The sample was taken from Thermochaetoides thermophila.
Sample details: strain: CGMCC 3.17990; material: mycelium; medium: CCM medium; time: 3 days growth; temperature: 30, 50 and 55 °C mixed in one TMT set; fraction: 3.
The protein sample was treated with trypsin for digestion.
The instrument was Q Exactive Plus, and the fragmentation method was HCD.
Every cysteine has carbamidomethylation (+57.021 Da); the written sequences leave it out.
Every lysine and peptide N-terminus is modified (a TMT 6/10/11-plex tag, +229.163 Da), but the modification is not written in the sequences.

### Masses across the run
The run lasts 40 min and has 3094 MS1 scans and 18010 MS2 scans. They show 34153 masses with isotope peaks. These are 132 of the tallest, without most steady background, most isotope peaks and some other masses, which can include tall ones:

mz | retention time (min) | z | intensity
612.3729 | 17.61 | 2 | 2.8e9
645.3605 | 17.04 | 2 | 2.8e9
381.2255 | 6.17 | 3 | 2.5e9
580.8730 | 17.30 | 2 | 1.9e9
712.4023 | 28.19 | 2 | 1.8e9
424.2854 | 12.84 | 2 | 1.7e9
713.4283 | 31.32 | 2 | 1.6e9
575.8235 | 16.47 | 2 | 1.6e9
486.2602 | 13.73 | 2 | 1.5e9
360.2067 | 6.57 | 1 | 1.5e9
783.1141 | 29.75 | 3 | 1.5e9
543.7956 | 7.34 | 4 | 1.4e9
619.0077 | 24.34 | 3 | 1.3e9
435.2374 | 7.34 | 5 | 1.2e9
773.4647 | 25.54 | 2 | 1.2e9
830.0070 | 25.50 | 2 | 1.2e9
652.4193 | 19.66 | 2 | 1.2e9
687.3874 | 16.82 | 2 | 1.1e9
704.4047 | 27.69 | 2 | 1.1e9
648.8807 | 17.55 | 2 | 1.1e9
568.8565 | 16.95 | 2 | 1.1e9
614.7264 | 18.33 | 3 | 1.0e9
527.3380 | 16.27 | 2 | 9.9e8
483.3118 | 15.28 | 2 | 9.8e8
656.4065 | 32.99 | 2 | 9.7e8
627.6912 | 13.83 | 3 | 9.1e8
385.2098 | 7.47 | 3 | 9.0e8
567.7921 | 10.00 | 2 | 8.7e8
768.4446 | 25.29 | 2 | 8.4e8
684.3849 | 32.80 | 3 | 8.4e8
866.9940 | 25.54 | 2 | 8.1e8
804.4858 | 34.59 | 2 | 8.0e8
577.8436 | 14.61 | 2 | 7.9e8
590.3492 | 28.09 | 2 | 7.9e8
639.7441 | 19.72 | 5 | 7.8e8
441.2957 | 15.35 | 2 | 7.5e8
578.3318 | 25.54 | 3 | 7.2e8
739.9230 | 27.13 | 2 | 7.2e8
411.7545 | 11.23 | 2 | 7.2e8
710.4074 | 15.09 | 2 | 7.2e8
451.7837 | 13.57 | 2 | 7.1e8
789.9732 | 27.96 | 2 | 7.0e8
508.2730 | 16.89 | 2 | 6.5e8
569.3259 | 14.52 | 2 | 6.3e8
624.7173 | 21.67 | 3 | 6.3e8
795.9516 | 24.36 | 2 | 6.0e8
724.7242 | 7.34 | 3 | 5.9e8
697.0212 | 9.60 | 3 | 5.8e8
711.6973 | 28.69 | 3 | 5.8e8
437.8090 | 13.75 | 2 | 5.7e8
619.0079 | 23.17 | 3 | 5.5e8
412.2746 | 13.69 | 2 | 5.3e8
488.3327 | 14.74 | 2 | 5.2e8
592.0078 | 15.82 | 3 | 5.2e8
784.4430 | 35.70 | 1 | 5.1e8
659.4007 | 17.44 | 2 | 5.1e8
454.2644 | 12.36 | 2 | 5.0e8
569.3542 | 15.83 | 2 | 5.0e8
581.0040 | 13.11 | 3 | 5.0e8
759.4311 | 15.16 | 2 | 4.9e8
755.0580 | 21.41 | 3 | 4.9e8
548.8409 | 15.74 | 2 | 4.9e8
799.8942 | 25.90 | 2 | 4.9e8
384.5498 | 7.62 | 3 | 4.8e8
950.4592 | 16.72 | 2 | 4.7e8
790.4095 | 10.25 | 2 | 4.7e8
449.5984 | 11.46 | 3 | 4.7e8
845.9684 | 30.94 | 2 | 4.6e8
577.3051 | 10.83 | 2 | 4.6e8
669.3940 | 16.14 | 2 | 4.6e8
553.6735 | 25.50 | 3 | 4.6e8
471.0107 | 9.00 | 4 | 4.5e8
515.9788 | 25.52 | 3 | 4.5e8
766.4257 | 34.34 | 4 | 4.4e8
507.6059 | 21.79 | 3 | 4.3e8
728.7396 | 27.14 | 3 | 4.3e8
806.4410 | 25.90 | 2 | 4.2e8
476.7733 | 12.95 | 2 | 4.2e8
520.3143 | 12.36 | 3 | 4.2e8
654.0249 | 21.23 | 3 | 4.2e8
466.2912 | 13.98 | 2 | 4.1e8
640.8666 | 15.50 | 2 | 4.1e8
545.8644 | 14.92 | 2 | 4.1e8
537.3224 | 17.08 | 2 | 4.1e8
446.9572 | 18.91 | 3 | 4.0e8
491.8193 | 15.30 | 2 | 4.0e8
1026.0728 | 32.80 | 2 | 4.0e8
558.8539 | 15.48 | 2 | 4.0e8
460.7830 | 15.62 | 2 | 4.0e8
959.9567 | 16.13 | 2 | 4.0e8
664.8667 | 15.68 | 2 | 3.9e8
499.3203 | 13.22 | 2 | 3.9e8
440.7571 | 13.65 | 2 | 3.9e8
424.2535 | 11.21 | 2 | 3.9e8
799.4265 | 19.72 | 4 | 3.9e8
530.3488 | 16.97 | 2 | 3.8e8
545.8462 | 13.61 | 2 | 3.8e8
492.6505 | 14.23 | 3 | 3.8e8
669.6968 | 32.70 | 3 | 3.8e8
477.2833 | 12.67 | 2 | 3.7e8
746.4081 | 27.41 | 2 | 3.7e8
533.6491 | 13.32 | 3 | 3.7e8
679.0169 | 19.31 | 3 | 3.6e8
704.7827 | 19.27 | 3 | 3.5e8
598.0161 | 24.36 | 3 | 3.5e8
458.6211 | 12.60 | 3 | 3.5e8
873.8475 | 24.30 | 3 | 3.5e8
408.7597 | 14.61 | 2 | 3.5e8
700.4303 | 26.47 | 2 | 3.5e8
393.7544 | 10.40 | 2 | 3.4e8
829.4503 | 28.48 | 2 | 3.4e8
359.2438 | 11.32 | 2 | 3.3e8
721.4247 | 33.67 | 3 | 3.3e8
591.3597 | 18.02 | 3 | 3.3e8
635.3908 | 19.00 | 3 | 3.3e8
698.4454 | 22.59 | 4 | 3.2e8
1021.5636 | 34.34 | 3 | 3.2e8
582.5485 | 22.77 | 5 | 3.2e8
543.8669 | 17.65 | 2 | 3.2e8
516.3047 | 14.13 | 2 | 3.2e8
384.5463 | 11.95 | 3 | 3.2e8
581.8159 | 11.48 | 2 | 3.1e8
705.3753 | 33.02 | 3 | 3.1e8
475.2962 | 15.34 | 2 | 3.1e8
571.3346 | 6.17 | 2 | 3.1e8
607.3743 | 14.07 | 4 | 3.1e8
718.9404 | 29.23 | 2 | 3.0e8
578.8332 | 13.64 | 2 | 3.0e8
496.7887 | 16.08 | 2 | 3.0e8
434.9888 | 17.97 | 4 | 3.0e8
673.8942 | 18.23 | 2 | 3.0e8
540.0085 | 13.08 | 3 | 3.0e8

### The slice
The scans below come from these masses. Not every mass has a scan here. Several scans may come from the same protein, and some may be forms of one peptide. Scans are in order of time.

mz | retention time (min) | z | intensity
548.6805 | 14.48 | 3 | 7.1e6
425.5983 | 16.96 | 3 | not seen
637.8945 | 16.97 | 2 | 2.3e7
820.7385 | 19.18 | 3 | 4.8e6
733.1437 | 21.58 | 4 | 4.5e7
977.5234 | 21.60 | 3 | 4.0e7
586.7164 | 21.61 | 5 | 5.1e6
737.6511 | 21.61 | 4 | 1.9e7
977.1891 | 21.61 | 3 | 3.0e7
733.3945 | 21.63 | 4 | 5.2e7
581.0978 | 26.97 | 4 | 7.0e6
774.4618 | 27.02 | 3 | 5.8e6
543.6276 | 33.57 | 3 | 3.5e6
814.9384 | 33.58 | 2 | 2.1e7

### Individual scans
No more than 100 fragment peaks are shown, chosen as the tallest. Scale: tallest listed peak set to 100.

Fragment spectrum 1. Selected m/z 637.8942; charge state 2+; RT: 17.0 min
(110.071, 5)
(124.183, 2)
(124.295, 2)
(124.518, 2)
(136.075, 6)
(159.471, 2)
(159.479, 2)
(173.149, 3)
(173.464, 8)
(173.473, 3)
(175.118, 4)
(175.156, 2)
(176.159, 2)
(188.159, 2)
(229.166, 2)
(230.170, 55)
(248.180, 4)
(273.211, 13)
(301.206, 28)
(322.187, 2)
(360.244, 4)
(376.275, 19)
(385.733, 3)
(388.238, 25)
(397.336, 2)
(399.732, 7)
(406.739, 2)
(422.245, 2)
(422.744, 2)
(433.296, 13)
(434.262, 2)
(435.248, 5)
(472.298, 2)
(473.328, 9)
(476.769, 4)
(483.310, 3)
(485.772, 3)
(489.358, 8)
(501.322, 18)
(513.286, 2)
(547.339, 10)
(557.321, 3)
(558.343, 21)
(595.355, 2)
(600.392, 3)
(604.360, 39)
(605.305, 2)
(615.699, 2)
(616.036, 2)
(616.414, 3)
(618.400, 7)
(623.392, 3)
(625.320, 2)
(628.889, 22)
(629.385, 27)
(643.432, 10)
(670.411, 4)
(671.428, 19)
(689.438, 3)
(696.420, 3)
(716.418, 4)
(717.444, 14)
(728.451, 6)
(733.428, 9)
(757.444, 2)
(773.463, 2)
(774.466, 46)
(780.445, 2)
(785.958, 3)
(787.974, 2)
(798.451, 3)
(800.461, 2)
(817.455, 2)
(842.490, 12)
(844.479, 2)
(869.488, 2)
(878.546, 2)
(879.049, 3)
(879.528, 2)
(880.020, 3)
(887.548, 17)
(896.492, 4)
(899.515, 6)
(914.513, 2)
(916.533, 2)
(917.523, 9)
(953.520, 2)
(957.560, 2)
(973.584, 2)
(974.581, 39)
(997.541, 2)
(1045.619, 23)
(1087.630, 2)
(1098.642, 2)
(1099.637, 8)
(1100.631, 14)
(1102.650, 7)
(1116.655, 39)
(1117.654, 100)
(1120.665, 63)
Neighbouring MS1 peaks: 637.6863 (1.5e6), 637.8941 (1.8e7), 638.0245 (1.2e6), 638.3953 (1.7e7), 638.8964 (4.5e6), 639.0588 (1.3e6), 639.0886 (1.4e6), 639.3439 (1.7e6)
Matches:
1. ASLGLGNGK | 0.99
Source protein: Rho GDP-dissociation inhibitor-like protein (CTHT_0036910, G0S7N0, Chaetomium thermophilum)
Labelled peaks:
m/z 376.275: y1
m/z 433.296: y2
m/z 547.339: y3
m/z 604.360: y4
m/z 717.444: y5
m/z 774.466: y6
m/z 887.548: y7
m/z 974.581: y8
m/z 301.206: b1
m/z 388.238: b2
m/z 501.322: b3
m/z 558.343: b4
m/z 671.428: b5
m/z 728.451: b6
m/z 842.490: b7
m/z 899.515: b8
m/z 757.444: y6-NH3
m/z 957.560: y8-NH3
m/z 483.310: b3-H2O
m/z 273.211: a1
m/z 360.244: a2
m/z 473.328: a3
m/z 643.432: a5
m/z 628.889: p-H2O²⁺
m/z 629.385: p-NH3²⁺
m/z 230.170: intact tag
Further peaks fit a co-eluting peptide: AQQLPGEFR (2+, m/z 637.86): y1 175.118, y2 322.187, b3 557.321, y5 605.305, b4 670.411, b7 953.520

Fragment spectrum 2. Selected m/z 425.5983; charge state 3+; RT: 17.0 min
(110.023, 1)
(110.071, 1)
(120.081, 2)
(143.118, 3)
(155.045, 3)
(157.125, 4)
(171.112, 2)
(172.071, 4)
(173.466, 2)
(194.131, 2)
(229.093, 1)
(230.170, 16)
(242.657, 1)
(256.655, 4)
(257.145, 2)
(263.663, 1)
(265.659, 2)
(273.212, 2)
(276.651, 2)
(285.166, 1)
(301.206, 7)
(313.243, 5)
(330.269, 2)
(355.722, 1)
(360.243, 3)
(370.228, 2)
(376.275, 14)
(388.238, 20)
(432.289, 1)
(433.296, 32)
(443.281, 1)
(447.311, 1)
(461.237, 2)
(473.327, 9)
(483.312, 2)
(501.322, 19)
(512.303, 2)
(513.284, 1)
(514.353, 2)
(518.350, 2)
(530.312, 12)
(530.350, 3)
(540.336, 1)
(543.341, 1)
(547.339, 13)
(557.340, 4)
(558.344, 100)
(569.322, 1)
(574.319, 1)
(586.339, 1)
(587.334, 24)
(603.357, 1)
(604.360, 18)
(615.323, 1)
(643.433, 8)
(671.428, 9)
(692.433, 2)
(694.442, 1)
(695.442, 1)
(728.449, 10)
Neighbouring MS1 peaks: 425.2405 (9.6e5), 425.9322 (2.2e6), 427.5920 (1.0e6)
Same neutral mass as scan 1, in a different charge state and at about the same time. Recurring here: that scan's b3, b4, b5, b6, y1, y2, y3 and y4.
Matches:
1. ASLGLGNGK | 0.99
Source protein: Rho GDP-dissociation inhibitor-like protein (CTHT_0036910, G0S7N0, Chaetomium thermophilum)
Labelled peaks:
m/z 376.275: y1
m/z 433.296: y2
m/z 547.339: y3
m/z 604.360: y4
m/z 301.206: b1
m/z 388.238: b2
m/z 501.322: b3
m/z 558.344: b4
m/z 671.428: b5
m/z 728.449: b6
m/z 530.312: y3-NH3
m/z 265.659: y3-NH3²⁺
m/z 587.334: y4-NH3
m/z 370.228: b2-H2O
m/z 483.312: b3-H2O
m/z 540.336: b4-H2O
m/z 273.212: a1
m/z 360.243: a2
m/z 473.327: a3
m/z 530.350: a4
m/z 643.433: a5
m/z 143.118: int LG-CO
m/z 171.112: int LG
m/z 172.071: int GN
m/z 229.093: int GNG
m/z 230.170: intact tag

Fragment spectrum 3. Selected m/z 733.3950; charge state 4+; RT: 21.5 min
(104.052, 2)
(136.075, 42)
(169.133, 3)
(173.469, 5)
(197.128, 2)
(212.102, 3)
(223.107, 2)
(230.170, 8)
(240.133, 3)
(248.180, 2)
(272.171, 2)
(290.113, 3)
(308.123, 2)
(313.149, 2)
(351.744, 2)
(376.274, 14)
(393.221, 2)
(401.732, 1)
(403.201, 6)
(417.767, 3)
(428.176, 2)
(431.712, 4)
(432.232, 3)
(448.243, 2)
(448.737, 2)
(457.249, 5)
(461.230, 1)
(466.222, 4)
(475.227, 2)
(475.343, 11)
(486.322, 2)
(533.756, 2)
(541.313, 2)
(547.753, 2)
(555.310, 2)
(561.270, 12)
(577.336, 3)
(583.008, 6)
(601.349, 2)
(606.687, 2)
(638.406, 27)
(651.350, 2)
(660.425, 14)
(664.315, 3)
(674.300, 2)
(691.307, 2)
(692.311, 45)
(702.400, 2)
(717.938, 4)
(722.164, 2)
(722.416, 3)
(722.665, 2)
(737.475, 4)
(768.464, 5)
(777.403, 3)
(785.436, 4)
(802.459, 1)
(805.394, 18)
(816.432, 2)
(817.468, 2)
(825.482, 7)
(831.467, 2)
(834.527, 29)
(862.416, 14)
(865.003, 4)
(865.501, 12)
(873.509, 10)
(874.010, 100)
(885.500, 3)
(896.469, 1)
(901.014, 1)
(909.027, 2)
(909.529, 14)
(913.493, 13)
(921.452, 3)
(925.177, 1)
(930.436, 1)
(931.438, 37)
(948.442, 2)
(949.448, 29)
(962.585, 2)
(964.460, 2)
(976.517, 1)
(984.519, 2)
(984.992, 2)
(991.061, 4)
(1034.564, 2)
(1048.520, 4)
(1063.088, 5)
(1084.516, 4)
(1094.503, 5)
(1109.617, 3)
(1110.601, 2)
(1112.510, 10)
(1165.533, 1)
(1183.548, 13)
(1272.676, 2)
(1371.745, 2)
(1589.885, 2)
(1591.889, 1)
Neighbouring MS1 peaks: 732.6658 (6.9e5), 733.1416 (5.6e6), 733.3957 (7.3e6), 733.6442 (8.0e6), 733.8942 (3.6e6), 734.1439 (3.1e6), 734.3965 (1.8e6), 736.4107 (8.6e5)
Matches:
1. SDEMIGSYAPNTDKQPVYVK with an M+1 precursor | 0.99
Source protein: Rho GDP-dissociation inhibitor-like protein (CTHT_0036910, G0S7N0, Chaetomium thermophilum)
Labelled peaks:
m/z 376.274: y1
m/z 475.343: y2
m/z 638.406: y3
m/z 737.475: y4
m/z 834.527: y5
m/z 417.767: y5²⁺
m/z 962.585: y6
m/z 660.425: y7²⁺
m/z 717.938: y8²⁺
m/z 768.464: y9²⁺
m/z 825.482: y10²⁺
m/z 874.010: y11²⁺
m/z 583.008: y11³⁺
m/z 909.529: y12²⁺
m/z 606.687: y12³⁺
m/z 991.061: y13²⁺
m/z 1063.088: y15²⁺
m/z 432.232: b2
m/z 561.270: b3
m/z 692.311: b4
m/z 805.394: b5
m/z 862.416: b6
m/z 949.448: b7
m/z 1112.510: b8
m/z 1183.548: b9
m/z 1048.520: b15²⁺
m/z 865.003: y11-H2O²⁺
m/z 865.501: y11-NH3²⁺
m/z 901.014: y12-NH3²⁺
m/z 674.300: b4-H2O
m/z 931.438: b7-H2O
m/z 1094.503: b8-H2O
m/z 1165.533: b9-H2O
m/z 664.315: a4
m/z 777.403: a5
m/z 921.452: a7
m/z 1084.516: a8
m/z 169.133: int PV-CO
m/z 197.128: int PV
m/z 212.102: int PN
m/z 290.113: int GSY-H2O
m/z 308.123: int GSY
m/z 313.149: int PNT
m/z 428.176: int PNTD
m/z 486.322: int KQ
m/z 601.349: int DKQ
m/z 702.400: int TDKQ
m/z 785.436: int PNTDK
m/z 913.493: int PNTDKQ
m/z 104.052: imm M
m/z 136.075: imm Y
m/z 230.170: intact tag

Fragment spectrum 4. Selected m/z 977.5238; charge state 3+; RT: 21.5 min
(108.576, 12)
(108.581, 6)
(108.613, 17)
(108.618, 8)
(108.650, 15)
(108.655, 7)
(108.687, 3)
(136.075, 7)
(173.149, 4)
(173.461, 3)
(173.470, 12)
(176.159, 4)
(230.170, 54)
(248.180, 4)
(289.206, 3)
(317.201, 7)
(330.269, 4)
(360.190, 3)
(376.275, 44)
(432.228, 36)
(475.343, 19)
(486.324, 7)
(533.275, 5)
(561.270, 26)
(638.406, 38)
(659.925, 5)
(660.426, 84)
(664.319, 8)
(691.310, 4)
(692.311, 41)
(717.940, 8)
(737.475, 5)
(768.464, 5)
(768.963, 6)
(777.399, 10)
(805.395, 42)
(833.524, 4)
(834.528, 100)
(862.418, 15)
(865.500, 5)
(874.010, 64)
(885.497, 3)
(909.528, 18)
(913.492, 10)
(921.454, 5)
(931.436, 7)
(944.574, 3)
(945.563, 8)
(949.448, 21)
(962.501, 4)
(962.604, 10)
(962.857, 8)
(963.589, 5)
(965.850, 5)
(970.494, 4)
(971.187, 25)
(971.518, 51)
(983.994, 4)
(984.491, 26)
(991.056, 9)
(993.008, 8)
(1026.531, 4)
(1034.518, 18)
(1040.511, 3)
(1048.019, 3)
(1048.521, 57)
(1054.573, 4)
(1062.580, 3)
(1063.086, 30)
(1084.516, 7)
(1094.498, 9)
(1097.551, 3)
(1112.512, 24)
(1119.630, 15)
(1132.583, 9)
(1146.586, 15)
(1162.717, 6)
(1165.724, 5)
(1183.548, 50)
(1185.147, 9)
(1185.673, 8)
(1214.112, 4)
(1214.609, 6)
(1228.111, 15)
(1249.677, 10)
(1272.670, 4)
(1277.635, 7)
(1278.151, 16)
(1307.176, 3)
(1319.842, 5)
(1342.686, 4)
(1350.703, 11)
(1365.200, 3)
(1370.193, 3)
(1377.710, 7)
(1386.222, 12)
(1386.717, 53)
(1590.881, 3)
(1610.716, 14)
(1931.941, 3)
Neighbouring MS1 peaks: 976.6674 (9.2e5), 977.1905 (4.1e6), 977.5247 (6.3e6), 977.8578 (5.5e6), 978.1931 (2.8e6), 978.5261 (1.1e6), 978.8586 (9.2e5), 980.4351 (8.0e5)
Matches:
1. SDEMIGSYAPNTDKQPVYVK with an M+1 precursor | 0.99
Source protein: Rho GDP-dissociation inhibitor-like protein (CTHT_0036910, G0S7N0, Chaetomium thermophilum)
Labelled peaks:
m/z 376.275: y1
m/z 475.343: y2
m/z 638.406: y3
m/z 737.475: y4
m/z 834.528: y5
m/z 1319.842: y7
m/z 660.426: y7²⁺
m/z 717.940: y8²⁺
m/z 768.464: y9²⁺
m/z 874.010: y11²⁺
m/z 909.528: y12²⁺
m/z 991.056: y13²⁺
m/z 1063.086: y15²⁺
m/z 1119.630: y16²⁺
m/z 1185.147: y17²⁺
m/z 1249.677: y18²⁺
m/z 1307.176: y19²⁺
m/z 317.201: b1
m/z 432.228: b2
m/z 561.270: b3
m/z 692.311: b4
m/z 805.395: b5
m/z 862.418: b6
m/z 949.448: b7
m/z 1112.512: b8
m/z 1183.548: b9
m/z 1610.716: b13
m/z 984.491: b14²⁺
m/z 1048.521: b15²⁺
m/z 1146.586: b17²⁺
m/z 1228.111: b18²⁺
m/z 1277.635: b19²⁺
m/z 945.563: y6-NH3
m/z 865.500: y11-NH3²⁺
m/z 1054.573: y15-NH3²⁺
m/z 931.436: b7-H2O
m/z 1094.498: b8-H2O
m/z 289.206: a1
m/z 533.275: a3
m/z 664.319: a4
m/z 777.399: a5
m/z 921.454: a7
m/z 1084.516: a8
m/z 971.187: p-H2O³⁺
m/z 971.518: p-NH3³⁺
m/z 360.190: int PVY
m/z 486.324: int KQ
m/z 913.492: int PNTDKQ
m/z 136.075: imm Y
m/z 230.170: intact tag
m/z 768.963: y9²⁺ M+1

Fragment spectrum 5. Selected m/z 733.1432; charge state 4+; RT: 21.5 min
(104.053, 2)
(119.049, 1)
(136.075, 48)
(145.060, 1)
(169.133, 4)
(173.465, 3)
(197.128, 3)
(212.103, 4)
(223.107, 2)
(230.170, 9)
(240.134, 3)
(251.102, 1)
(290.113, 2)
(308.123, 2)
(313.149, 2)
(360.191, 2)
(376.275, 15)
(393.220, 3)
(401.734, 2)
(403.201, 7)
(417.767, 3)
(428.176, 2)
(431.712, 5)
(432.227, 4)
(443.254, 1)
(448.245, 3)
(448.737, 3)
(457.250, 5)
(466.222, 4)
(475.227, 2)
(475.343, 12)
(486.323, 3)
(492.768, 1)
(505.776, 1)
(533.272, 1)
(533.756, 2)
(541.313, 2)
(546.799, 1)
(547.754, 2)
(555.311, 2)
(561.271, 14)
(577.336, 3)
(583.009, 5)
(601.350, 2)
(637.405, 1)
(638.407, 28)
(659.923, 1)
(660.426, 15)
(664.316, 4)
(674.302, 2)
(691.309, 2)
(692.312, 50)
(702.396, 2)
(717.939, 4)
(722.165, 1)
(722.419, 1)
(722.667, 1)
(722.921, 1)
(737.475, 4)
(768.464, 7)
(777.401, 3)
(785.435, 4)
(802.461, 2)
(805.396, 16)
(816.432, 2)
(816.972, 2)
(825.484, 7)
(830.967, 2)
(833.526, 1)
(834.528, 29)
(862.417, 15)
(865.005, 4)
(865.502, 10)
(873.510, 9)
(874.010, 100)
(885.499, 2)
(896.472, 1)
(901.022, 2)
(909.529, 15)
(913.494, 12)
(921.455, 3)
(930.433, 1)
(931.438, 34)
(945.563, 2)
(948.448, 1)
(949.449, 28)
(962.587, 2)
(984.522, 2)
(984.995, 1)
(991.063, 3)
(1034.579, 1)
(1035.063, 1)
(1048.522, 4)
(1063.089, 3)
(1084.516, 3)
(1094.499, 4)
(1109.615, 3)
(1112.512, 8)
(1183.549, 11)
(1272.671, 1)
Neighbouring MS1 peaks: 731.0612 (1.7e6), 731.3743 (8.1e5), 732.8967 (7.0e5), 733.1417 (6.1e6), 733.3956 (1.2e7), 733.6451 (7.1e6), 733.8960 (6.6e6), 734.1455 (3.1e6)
Matches:
1. SDEMIGSYAPNTDKQPVYVK | 0.99
Source protein: Rho GDP-dissociation inhibitor-like protein (CTHT_0036910, G0S7N0, Chaetomium thermophilum)
Labelled peaks:
m/z 376.275: y1
m/z 475.343: y2
m/z 638.407: y3
m/z 737.475: y4
m/z 834.528: y5
m/z 417.767: y5²⁺
m/z 962.587: y6
m/z 660.426: y7²⁺
m/z 717.939: y8²⁺
m/z 768.464: y9²⁺
m/z 825.484: y10²⁺
m/z 874.010: y11²⁺
m/z 583.009: y11³⁺
m/z 909.529: y12²⁺
m/z 991.063: y13²⁺
m/z 1034.579: y14²⁺
m/z 1063.089: y15²⁺
m/z 432.227: b2
m/z 561.271: b3
m/z 692.312: b4
m/z 805.396: b5
m/z 862.417: b6
m/z 949.449: b7
m/z 1112.512: b8
m/z 1183.549: b9
m/z 1048.522: b15²⁺
m/z 945.563: y6-NH3
m/z 816.972: y10-NH3²⁺
m/z 865.005: y11-H2O²⁺
m/z 865.502: y11-NH3²⁺
m/z 901.022: y12-NH3²⁺
m/z 674.302: b4-H2O
m/z 931.438: b7-H2O
m/z 1094.499: b8-H2O
m/z 533.272: a3
m/z 664.316: a4
m/z 777.401: a5
m/z 921.455: a7
m/z 1084.516: a8
m/z 145.060: int GS
m/z 169.133: int PV-CO
m/z 197.128: int PV
m/z 212.103: int PN
m/z 223.107: int SY-CO
m/z 251.102: int SY
m/z 290.113: int GSY-H2O
m/z 308.123: int GSY
m/z 313.149: int PNT
m/z 360.191: int PVY
m/z 428.176: int PNTD
m/z 486.323: int KQ
m/z 601.350: int DKQ
m/z 702.396: int TDKQ
m/z 785.435: int PNTDK
m/z 913.494: int PNTDKQ
m/z 104.053: imm M
m/z 136.075: imm Y
m/z 230.170: intact tag

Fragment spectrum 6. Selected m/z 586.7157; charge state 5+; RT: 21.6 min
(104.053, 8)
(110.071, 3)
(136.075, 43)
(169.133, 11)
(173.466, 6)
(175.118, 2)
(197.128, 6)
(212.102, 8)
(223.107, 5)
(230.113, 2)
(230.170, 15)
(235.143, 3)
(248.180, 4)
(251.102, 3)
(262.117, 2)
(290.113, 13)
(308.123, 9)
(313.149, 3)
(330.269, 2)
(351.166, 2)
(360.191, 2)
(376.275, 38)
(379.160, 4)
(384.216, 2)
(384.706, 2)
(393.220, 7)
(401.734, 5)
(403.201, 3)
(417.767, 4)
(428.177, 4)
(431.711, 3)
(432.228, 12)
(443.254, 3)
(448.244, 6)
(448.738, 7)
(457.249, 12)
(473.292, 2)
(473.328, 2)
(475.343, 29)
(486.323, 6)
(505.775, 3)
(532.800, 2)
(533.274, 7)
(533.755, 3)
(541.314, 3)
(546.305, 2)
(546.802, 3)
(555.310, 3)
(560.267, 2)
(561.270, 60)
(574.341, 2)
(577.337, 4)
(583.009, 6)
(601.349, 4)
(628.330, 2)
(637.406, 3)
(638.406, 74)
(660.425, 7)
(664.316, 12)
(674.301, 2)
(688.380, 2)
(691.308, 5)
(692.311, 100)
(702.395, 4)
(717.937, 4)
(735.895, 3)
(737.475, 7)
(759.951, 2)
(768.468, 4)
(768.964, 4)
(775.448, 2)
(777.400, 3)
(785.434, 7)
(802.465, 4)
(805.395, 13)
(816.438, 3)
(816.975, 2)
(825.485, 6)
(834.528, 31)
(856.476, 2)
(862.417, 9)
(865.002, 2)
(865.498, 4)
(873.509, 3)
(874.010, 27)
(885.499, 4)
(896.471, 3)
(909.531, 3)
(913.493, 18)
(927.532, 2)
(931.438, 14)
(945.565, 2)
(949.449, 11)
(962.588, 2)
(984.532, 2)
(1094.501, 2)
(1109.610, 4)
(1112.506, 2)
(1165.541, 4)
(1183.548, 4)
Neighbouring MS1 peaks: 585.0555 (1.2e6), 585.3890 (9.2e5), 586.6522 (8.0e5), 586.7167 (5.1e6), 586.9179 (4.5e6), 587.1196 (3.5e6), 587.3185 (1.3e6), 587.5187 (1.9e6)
The same neutral mass as scan 5, at another charge and at about the same time. The peaks in common include scan 5's y6, y7²⁺, y8²⁺, y9²⁺, y10²⁺, y11²⁺, y11³⁺ and y12²⁺.
Matches:
1. SDEMIGSYAPNTDKQPVYVK | 0.99
Source protein: Rho GDP-dissociation inhibitor-like protein (CTHT_0036910, G0S7N0, Chaetomium thermophilum)
Labelled peaks:
m/z 376.275: y1
m/z 475.343: y2
m/z 638.406: y3
m/z 737.475: y4
m/z 834.528: y5
m/z 417.767: y5²⁺
m/z 962.588: y6
m/z 660.425: y7²⁺
m/z 717.937: y8²⁺
m/z 768.468: y9²⁺
m/z 825.485: y10²⁺
m/z 874.010: y11²⁺
m/z 583.009: y11³⁺
m/z 909.531: y12²⁺
m/z 432.228: b2
m/z 561.270: b3
m/z 692.311: b4
m/z 805.395: b5
m/z 862.417: b6
m/z 949.449: b7
m/z 1112.506: b8
m/z 1183.548: b9
m/z 945.565: y6-NH3
m/z 759.951: y9-NH3²⁺
m/z 816.975: y10-NH3²⁺
m/z 865.002: y11-H2O²⁺
m/z 865.498: y11-NH3²⁺
m/z 674.301: b4-H2O
m/z 931.438: b7-H2O
m/z 1094.501: b8-H2O
m/z 1165.541: b9-H2O
m/z 533.274: a3
m/z 664.316: a4
m/z 777.400: a5
m/z 169.133: int PV-CO
m/z 197.128: int PV
m/z 212.102: int PN
m/z 223.107: int SY-CO
m/z 251.102: int SY
m/z 290.113: int GSY-H2O
m/z 308.123: int GSY
m/z 313.149: int PNT
m/z 360.191: int PVY
m/z 379.160: int GSYA
m/z 428.177: int PNTD
m/z 473.292: int DK
m/z 486.323: int KQ
m/z 574.341: int TDK
m/z 601.349: int DKQ
m/z 688.380: int NTDK
m/z 702.395: int TDKQ
m/z 785.434: int PNTDK
m/z 913.493: int PNTDKQ
m/z 104.053: imm M
m/z 136.075: imm Y
m/z 230.170: intact tag
m/z 768.964: y9²⁺ M+1

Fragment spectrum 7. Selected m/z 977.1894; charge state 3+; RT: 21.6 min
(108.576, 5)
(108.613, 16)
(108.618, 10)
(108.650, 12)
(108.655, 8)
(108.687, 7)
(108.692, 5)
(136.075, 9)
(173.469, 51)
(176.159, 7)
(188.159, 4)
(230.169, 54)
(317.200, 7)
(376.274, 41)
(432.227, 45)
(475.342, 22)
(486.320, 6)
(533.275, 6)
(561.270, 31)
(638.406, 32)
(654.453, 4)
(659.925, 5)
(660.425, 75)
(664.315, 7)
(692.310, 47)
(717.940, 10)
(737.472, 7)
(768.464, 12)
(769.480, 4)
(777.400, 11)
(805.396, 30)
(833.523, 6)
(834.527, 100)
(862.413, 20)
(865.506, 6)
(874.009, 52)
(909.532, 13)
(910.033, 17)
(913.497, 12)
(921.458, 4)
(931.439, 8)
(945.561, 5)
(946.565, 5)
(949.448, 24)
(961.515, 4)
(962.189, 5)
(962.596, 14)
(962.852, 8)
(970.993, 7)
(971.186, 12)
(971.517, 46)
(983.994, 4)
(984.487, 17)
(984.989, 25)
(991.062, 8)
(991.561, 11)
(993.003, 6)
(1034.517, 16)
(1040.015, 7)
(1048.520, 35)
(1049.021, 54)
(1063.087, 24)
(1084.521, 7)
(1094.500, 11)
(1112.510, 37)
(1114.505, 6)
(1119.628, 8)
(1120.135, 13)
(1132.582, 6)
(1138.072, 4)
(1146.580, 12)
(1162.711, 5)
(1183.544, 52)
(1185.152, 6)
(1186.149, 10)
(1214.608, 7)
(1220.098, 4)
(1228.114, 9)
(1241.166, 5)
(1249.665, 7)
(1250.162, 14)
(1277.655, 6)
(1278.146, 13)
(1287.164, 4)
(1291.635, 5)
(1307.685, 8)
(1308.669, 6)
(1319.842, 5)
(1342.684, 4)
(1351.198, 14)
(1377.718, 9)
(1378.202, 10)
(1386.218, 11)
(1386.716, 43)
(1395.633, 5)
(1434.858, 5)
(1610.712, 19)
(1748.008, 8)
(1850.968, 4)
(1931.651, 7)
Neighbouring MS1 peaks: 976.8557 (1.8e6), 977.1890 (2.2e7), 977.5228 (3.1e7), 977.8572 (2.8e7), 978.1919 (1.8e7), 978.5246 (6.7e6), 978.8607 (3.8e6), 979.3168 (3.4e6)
Same neutral mass as scan 5, at another charge and at about the same time. Shared peaks include scan 5's y6, y7²⁺, y8²⁺, y9²⁺, y11²⁺, y12²⁺, y13²⁺ and y15²⁺.
Matches:
1. SDEMIGSYAPNTDKQPVYVK | 0.99
Source protein: Rho GDP-dissociation inhibitor-like protein (CTHT_0036910, G0S7N0, Chaetomium thermophilum)
Labelled peaks:
m/z 376.274: y1
m/z 475.342: y2
m/z 638.406: y3
m/z 737.472: y4
m/z 834.527: y5
m/z 962.596: y6
m/z 1319.842: y7
m/z 660.425: y7²⁺
m/z 1434.858: y8
m/z 717.940: y8²⁺
m/z 768.464: y9²⁺
m/z 874.009: y11²⁺
m/z 909.532: y12²⁺
m/z 991.062: y13²⁺
m/z 1063.087: y15²⁺
m/z 1119.628: y16²⁺
m/z 1185.152: y17²⁺
m/z 1249.665: y18²⁺
m/z 317.200: b1
m/z 432.227: b2
m/z 561.270: b3
m/z 692.310: b4
m/z 805.396: b5
m/z 862.413: b6
m/z 949.448: b7
m/z 1112.510: b8
m/z 1183.544: b9
m/z 1610.712: b13
m/z 984.487: b14²⁺
m/z 1048.520: b15²⁺
m/z 1146.580: b17²⁺
m/z 1228.114: b18²⁺
m/z 1277.655: b19²⁺
m/z 945.561: y6-NH3
m/z 865.506: y11-NH3²⁺
m/z 1241.166: y18-NH3²⁺
m/z 931.439: b7-H2O
m/z 1094.500: b8-H2O
m/z 1040.015: b15-NH3²⁺
m/z 1138.072: b17-NH3²⁺
m/z 533.275: a3
m/z 664.315: a4
m/z 777.400: a5
m/z 921.458: a7
m/z 1084.521: a8
m/z 971.186: p-H2O³⁺
m/z 971.517: p-NH3³⁺
m/z 486.320: int KQ
m/z 913.497: int PNTDKQ
m/z 136.075: imm Y
m/z 230.169: intact tag
m/z 910.033: y12²⁺ M+1
m/z 946.565: y6-NH3 M+1
m/z 984.989: b14²⁺ M+1
m/z 991.561: y13²⁺ M+1
m/z 1049.021: b15²⁺ M+1
m/z 1120.135: y16²⁺ M+1
m/z 1250.162: y18²⁺ M+1

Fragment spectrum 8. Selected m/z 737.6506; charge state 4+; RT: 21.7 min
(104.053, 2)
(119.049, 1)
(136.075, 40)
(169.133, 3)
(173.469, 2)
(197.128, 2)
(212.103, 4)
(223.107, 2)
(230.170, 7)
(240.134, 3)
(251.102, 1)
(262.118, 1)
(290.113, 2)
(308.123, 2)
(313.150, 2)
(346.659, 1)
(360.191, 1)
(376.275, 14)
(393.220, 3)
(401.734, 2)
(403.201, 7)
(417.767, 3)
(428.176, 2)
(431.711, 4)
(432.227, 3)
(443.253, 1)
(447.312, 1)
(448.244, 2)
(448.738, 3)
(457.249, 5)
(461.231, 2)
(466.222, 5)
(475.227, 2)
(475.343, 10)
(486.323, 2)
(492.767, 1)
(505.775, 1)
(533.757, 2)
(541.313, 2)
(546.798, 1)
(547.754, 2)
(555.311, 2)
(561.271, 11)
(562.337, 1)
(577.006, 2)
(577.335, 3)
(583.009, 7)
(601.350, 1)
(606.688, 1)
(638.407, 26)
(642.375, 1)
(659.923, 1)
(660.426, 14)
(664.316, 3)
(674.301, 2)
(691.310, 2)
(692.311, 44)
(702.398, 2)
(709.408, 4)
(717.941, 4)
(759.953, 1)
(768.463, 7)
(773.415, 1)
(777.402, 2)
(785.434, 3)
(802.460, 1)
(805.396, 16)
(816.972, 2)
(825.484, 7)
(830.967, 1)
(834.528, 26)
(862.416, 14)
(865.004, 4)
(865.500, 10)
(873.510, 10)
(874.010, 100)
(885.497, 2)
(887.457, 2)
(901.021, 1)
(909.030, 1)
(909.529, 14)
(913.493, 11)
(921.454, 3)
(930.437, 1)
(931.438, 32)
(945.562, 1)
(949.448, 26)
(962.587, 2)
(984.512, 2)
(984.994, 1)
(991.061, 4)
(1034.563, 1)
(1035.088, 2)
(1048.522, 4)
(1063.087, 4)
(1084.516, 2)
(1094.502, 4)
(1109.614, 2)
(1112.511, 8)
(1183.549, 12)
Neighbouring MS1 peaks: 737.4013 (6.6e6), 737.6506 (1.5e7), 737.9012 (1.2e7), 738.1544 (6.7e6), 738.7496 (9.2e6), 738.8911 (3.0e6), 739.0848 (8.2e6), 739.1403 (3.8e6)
Matches:
1. SDEMIGSYAP[+15.9949]NTDKQPVYVK with an M+2 precursor | 0.90
Source protein: Rho GDP-dissociation inhibitor-like protein (CTHT_0036910, G0S7N0, Chaetomium thermophilum)
Labelled peaks:
m/z 376.275: y1
m/z 475.343: y2
m/z 638.407: y3
m/z 834.528: y5
m/z 417.767: y5²⁺
m/z 962.587: y6
m/z 660.426: y7²⁺
m/z 717.941: y8²⁺
m/z 768.463: y9²⁺
m/z 825.484: y10²⁺
m/z 432.227: b2
m/z 561.271: b3
m/z 692.311: b4
m/z 805.396: b5
m/z 862.416: b6
m/z 949.448: b7
m/z 1112.511: b8
m/z 1183.549: b9
m/z 945.562: y6-NH3
m/z 759.953: y9-NH3²⁺
m/z 816.972: y10-NH3²⁺
m/z 674.301: b4-H2O
m/z 931.438: b7-H2O
m/z 1094.502: b8-H2O
m/z 664.316: a4
m/z 777.402: a5
m/z 921.454: a7
m/z 1084.516: a8
m/z 169.133: int PV-CO
m/z 197.128: int PV
m/z 223.107: int SY-CO
m/z 251.102: int SY
m/z 290.113: int GSY-H2O
m/z 308.123: int GSY
m/z 360.191: int PVY
m/z 486.323: int KQ
m/z 601.350: int DKQ
m/z 702.398: int TDKQ
m/z 104.053: imm M
m/z 136.075: imm Y
m/z 230.170: intact tag

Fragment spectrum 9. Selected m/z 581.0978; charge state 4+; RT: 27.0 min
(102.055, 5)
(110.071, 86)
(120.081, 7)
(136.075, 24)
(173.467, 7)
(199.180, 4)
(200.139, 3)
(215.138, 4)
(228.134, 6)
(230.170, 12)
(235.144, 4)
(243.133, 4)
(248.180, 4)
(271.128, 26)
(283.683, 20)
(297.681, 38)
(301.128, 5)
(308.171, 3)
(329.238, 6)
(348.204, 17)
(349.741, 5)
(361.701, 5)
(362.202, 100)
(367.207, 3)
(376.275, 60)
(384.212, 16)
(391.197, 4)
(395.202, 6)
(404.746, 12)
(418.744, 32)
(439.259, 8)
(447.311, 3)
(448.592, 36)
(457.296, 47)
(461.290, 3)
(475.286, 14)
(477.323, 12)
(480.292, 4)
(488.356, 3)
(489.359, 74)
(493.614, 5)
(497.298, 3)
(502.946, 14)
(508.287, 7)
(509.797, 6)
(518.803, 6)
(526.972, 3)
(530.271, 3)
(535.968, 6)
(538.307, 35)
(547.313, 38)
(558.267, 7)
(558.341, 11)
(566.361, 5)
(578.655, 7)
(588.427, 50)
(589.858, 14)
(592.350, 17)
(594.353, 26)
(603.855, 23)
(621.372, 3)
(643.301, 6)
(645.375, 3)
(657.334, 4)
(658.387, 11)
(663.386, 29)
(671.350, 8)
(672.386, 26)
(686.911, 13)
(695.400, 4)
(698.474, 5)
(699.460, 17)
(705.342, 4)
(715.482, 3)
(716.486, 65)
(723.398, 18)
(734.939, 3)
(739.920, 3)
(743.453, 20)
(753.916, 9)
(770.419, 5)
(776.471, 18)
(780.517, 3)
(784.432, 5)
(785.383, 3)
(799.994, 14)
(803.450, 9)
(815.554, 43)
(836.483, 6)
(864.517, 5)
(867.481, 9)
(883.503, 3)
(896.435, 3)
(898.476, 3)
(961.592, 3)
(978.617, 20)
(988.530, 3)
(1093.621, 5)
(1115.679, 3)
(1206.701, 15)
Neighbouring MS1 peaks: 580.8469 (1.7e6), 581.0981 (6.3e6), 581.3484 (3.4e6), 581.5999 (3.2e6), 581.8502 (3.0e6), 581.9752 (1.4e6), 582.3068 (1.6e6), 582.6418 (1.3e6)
Matches:
1. VQHEILSGLHYVQVIK | 0.99
Source protein: Rho GDP-dissociation inhibitor-like protein (CTHT_0036910, G0S7N0, Chaetomium thermophilum)
Labelled peaks:
m/z 376.275: y1
m/z 489.359: y2
m/z 588.427: y3
m/z 716.486: y4
m/z 815.554: y5
m/z 978.617: y6
m/z 1115.679: y7
m/z 558.341: y7²⁺
m/z 686.911: y10²⁺
m/z 743.453: y11²⁺
m/z 799.994: y12²⁺
m/z 864.517: y13²⁺
m/z 329.238: b1
m/z 457.296: b2
m/z 594.353: b3
m/z 297.681: b3²⁺
m/z 723.398: b4
m/z 362.202: b4²⁺
m/z 836.483: b5
m/z 418.744: b5²⁺
m/z 475.286: b6²⁺
m/z 518.803: b7²⁺
m/z 1093.621: b8
m/z 547.313: b8²⁺
m/z 1206.701: b9
m/z 603.855: b9²⁺
m/z 672.386: b10²⁺
m/z 448.592: b10³⁺
m/z 753.916: b11²⁺
m/z 502.946: b11³⁺
m/z 803.450: b12²⁺
m/z 535.968: b12³⁺
m/z 867.481: b13²⁺
m/z 578.655: b13³⁺
m/z 698.474: y4-H2O
m/z 699.460: y4-NH3
m/z 961.592: y6-NH3
m/z 734.939: y11-NH3²⁺
m/z 509.797: b7-H2O²⁺
m/z 538.307: b8-H2O²⁺
m/z 566.361: a3
m/z 695.400: a4
m/z 200.139: int VQ-CO
m/z 215.138: int EI-CO
m/z 228.134: int VQ
m/z 243.133: int EI
m/z 301.128: int HY
m/z 308.171: int GLH
m/z 391.197: int YVQ
m/z 395.202: int SGLH
m/z 102.055: imm E
m/z 110.071: imm H
m/z 136.075: imm Y
m/z 230.170: intact tag

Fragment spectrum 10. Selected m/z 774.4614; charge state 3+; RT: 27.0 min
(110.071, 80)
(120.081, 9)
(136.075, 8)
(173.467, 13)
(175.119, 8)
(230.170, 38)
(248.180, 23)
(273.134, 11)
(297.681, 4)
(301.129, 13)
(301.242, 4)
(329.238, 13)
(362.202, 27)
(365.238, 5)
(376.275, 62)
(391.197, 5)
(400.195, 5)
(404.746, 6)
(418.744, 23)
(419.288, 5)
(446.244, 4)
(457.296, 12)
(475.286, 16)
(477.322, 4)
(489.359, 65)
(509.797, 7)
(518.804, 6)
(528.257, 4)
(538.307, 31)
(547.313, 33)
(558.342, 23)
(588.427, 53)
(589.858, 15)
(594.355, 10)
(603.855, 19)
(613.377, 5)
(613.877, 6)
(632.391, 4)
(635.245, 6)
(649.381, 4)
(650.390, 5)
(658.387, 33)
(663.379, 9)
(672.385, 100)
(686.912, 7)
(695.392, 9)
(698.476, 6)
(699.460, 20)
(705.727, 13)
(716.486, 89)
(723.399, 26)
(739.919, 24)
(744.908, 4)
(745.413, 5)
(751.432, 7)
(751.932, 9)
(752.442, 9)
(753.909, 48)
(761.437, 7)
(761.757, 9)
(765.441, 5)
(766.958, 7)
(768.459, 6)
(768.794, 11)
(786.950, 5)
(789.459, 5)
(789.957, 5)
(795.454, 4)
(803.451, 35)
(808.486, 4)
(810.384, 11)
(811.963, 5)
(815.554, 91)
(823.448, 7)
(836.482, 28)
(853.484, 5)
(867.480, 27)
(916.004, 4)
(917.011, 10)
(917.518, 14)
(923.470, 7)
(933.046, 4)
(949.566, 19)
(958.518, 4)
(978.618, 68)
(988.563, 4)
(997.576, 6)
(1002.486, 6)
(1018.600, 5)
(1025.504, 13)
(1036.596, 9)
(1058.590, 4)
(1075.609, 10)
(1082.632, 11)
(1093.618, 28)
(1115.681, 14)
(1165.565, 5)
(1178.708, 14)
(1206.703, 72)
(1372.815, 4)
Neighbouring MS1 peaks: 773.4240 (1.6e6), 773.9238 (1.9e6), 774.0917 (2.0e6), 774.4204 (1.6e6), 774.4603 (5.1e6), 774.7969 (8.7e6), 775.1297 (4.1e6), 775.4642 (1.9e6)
The same neutral mass as scan 9, in a different charge state and at about the same time. The peaks in common include scan 9's y2, y3, y4, y5, y6, y7, y7²⁺ and y10²⁺.
Matches:
1. VQHEILSGLHYVQVIK | 0.99
Source protein: Rho GDP-dissociation inhibitor-like protein (CTHT_0036910, G0S7N0, Chaetomium thermophilum)
Labelled peaks:
m/z 376.275: y1
m/z 489.359: y2
m/z 588.427: y3
m/z 716.486: y4
m/z 815.554: y5
m/z 978.618: y6
m/z 1115.681: y7
m/z 558.342: y7²⁺
m/z 1372.815: y10
m/z 686.912: y10²⁺
m/z 933.046: y14²⁺
m/z 329.238: b1
m/z 457.296: b2
m/z 594.355: b3
m/z 297.681: b3²⁺
m/z 723.399: b4
m/z 362.202: b4²⁺
m/z 836.482: b5
m/z 418.744: b5²⁺
m/z 949.566: b6
m/z 475.286: b6²⁺
m/z 1036.596: b7
m/z 518.804: b7²⁺
m/z 1093.618: b8
m/z 547.313: b8²⁺
m/z 1206.703: b9
m/z 603.855: b9²⁺
m/z 672.385: b10²⁺
m/z 753.909: b11²⁺
m/z 803.451: b12²⁺
m/z 867.480: b13²⁺
m/z 917.011: b14²⁺
m/z 698.476: y4-H2O
m/z 699.460: y4-NH3
m/z 988.563: y15-NH3²⁺
m/z 509.797: b7-H2O²⁺
m/z 1075.609: b8-H2O
m/z 538.307: b8-H2O²⁺
m/z 663.379: b10-H2O²⁺
m/z 744.908: b11-H2O²⁺
m/z 301.242: a1
m/z 808.486: a5
m/z 1178.708: a9
m/z 768.459: p-H2O³⁺
m/z 768.794: p-NH3³⁺
m/z 273.134: int HY-CO
m/z 301.129: int HY
m/z 391.197: int YVQ
m/z 400.195: int HYV
m/z 528.257: int HYVQ
m/z 110.071: imm H
m/z 136.075: imm Y
m/z 230.170: intact tag
m/z 745.413: b11-H2O²⁺ M+1
m/z 917.518: b14²⁺ M+1

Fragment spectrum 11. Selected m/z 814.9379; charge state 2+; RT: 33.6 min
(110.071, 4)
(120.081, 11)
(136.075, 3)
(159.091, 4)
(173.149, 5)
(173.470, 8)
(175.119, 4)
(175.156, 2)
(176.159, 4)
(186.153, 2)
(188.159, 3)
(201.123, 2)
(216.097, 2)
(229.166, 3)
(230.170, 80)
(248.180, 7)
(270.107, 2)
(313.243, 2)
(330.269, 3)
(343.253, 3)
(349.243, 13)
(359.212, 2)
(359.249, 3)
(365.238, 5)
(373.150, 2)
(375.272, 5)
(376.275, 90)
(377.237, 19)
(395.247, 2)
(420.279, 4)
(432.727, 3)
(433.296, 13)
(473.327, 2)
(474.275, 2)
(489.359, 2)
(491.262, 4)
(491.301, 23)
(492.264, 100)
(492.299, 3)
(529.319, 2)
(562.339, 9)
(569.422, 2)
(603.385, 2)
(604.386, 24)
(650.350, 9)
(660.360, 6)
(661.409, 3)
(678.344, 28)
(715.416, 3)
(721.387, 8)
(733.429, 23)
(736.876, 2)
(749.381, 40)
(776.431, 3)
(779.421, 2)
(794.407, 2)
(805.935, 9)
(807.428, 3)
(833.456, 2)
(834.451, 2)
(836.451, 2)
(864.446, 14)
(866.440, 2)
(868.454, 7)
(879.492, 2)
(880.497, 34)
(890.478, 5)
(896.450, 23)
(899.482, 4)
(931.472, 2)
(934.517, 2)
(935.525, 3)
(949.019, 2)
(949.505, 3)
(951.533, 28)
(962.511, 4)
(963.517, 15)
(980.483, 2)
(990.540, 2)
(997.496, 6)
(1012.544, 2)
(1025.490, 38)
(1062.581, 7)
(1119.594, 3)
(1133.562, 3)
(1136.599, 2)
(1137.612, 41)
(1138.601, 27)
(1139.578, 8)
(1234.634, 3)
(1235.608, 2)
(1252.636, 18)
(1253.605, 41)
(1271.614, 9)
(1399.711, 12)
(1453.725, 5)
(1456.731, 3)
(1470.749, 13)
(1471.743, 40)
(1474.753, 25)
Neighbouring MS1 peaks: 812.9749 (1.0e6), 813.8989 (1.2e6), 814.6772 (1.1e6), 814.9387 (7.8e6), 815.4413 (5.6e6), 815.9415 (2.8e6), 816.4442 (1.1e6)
Matches:
1. FDWAFEIDK | 0.99
Source protein: Rho GDP-dissociation inhibitor-like protein (CTHT_0036910, G0S7N0, Chaetomium thermophilum)
Labelled peaks:
m/z 376.275: y1
m/z 491.301: y2
m/z 604.386: y3
m/z 733.429: y4
m/z 880.497: y5
m/z 951.533: y6
m/z 1137.612: y7
m/z 1252.636: y8
m/z 377.237: b1
m/z 492.264: b2
m/z 678.344: b3
m/z 749.381: b4
m/z 896.450: b5
m/z 1025.490: b6
m/z 1253.605: b8
m/z 359.249: y1-NH3
m/z 474.275: y2-NH3
m/z 715.416: y4-H2O
m/z 1119.594: y7-H2O
m/z 1234.634: y8-H2O
m/z 349.243: a1
m/z 650.350: a3
m/z 721.387: a4
m/z 868.454: a5
m/z 997.496: a6
m/z 805.935: p-H2O²⁺
m/z 373.150: int DWA
m/z 120.081: imm F
m/z 159.091: imm W
m/z 230.170: intact tag

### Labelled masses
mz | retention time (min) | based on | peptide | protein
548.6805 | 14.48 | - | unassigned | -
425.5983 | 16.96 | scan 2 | ASLGLGNGK | Rho GDP-dissociation inhibitor-like protein (G0S7N0)
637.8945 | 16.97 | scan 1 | ASLGLGNGK | Rho GDP-dissociation inhibitor-like protein (G0S7N0)
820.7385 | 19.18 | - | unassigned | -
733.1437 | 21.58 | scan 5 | SDEMIGSYAPNTDKQPVYVK | Rho GDP-dissociation inhibitor-like protein (G0S7N0)
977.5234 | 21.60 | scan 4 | SDEMIGSYAPNTDKQPVYVK with an M+1 precursor | Rho GDP-dissociation inhibitor-like protein (G0S7N0)
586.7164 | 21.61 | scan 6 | SDEMIGSYAPNTDKQPVYVK | Rho GDP-dissociation inhibitor-like protein (G0S7N0)
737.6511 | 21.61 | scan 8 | SDEMIGSYAP[+15.9949]NTDKQPVYVK with an M+2 precursor | Rho GDP-dissociation inhibitor-like protein (G0S7N0)
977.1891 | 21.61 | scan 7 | SDEMIGSYAPNTDKQPVYVK | Rho GDP-dissociation inhibitor-like protein (G0S7N0)
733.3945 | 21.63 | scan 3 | SDEMIGSYAPNTDKQPVYVK with an M+1 precursor | Rho GDP-dissociation inhibitor-like protein (G0S7N0)
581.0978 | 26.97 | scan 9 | VQHEILSGLHYVQVIK | Rho GDP-dissociation inhibitor-like protein (G0S7N0)
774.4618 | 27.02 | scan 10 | VQHEILSGLHYVQVIK | Rho GDP-dissociation inhibitor-like protein (G0S7N0)
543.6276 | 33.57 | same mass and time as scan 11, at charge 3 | FDWAFEIDK | Rho GDP-dissociation inhibitor-like protein (G0S7N0)
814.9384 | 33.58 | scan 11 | FDWAFEIDK | Rho GDP-dissociation inhibitor-like protein (G0S7N0)

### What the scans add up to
- Scans 1, 2, 3, 4, 5, 6, 7, 8, 9, 10 and 11: 4 peptides of Rho GDP-dissociation inhibitor-like protein (CTHT_0036910, G0S7N0, Chaetomium thermophilum). These scans cover residues 68-76, 136-151, 162-181 and 215-223 of its 225 residues.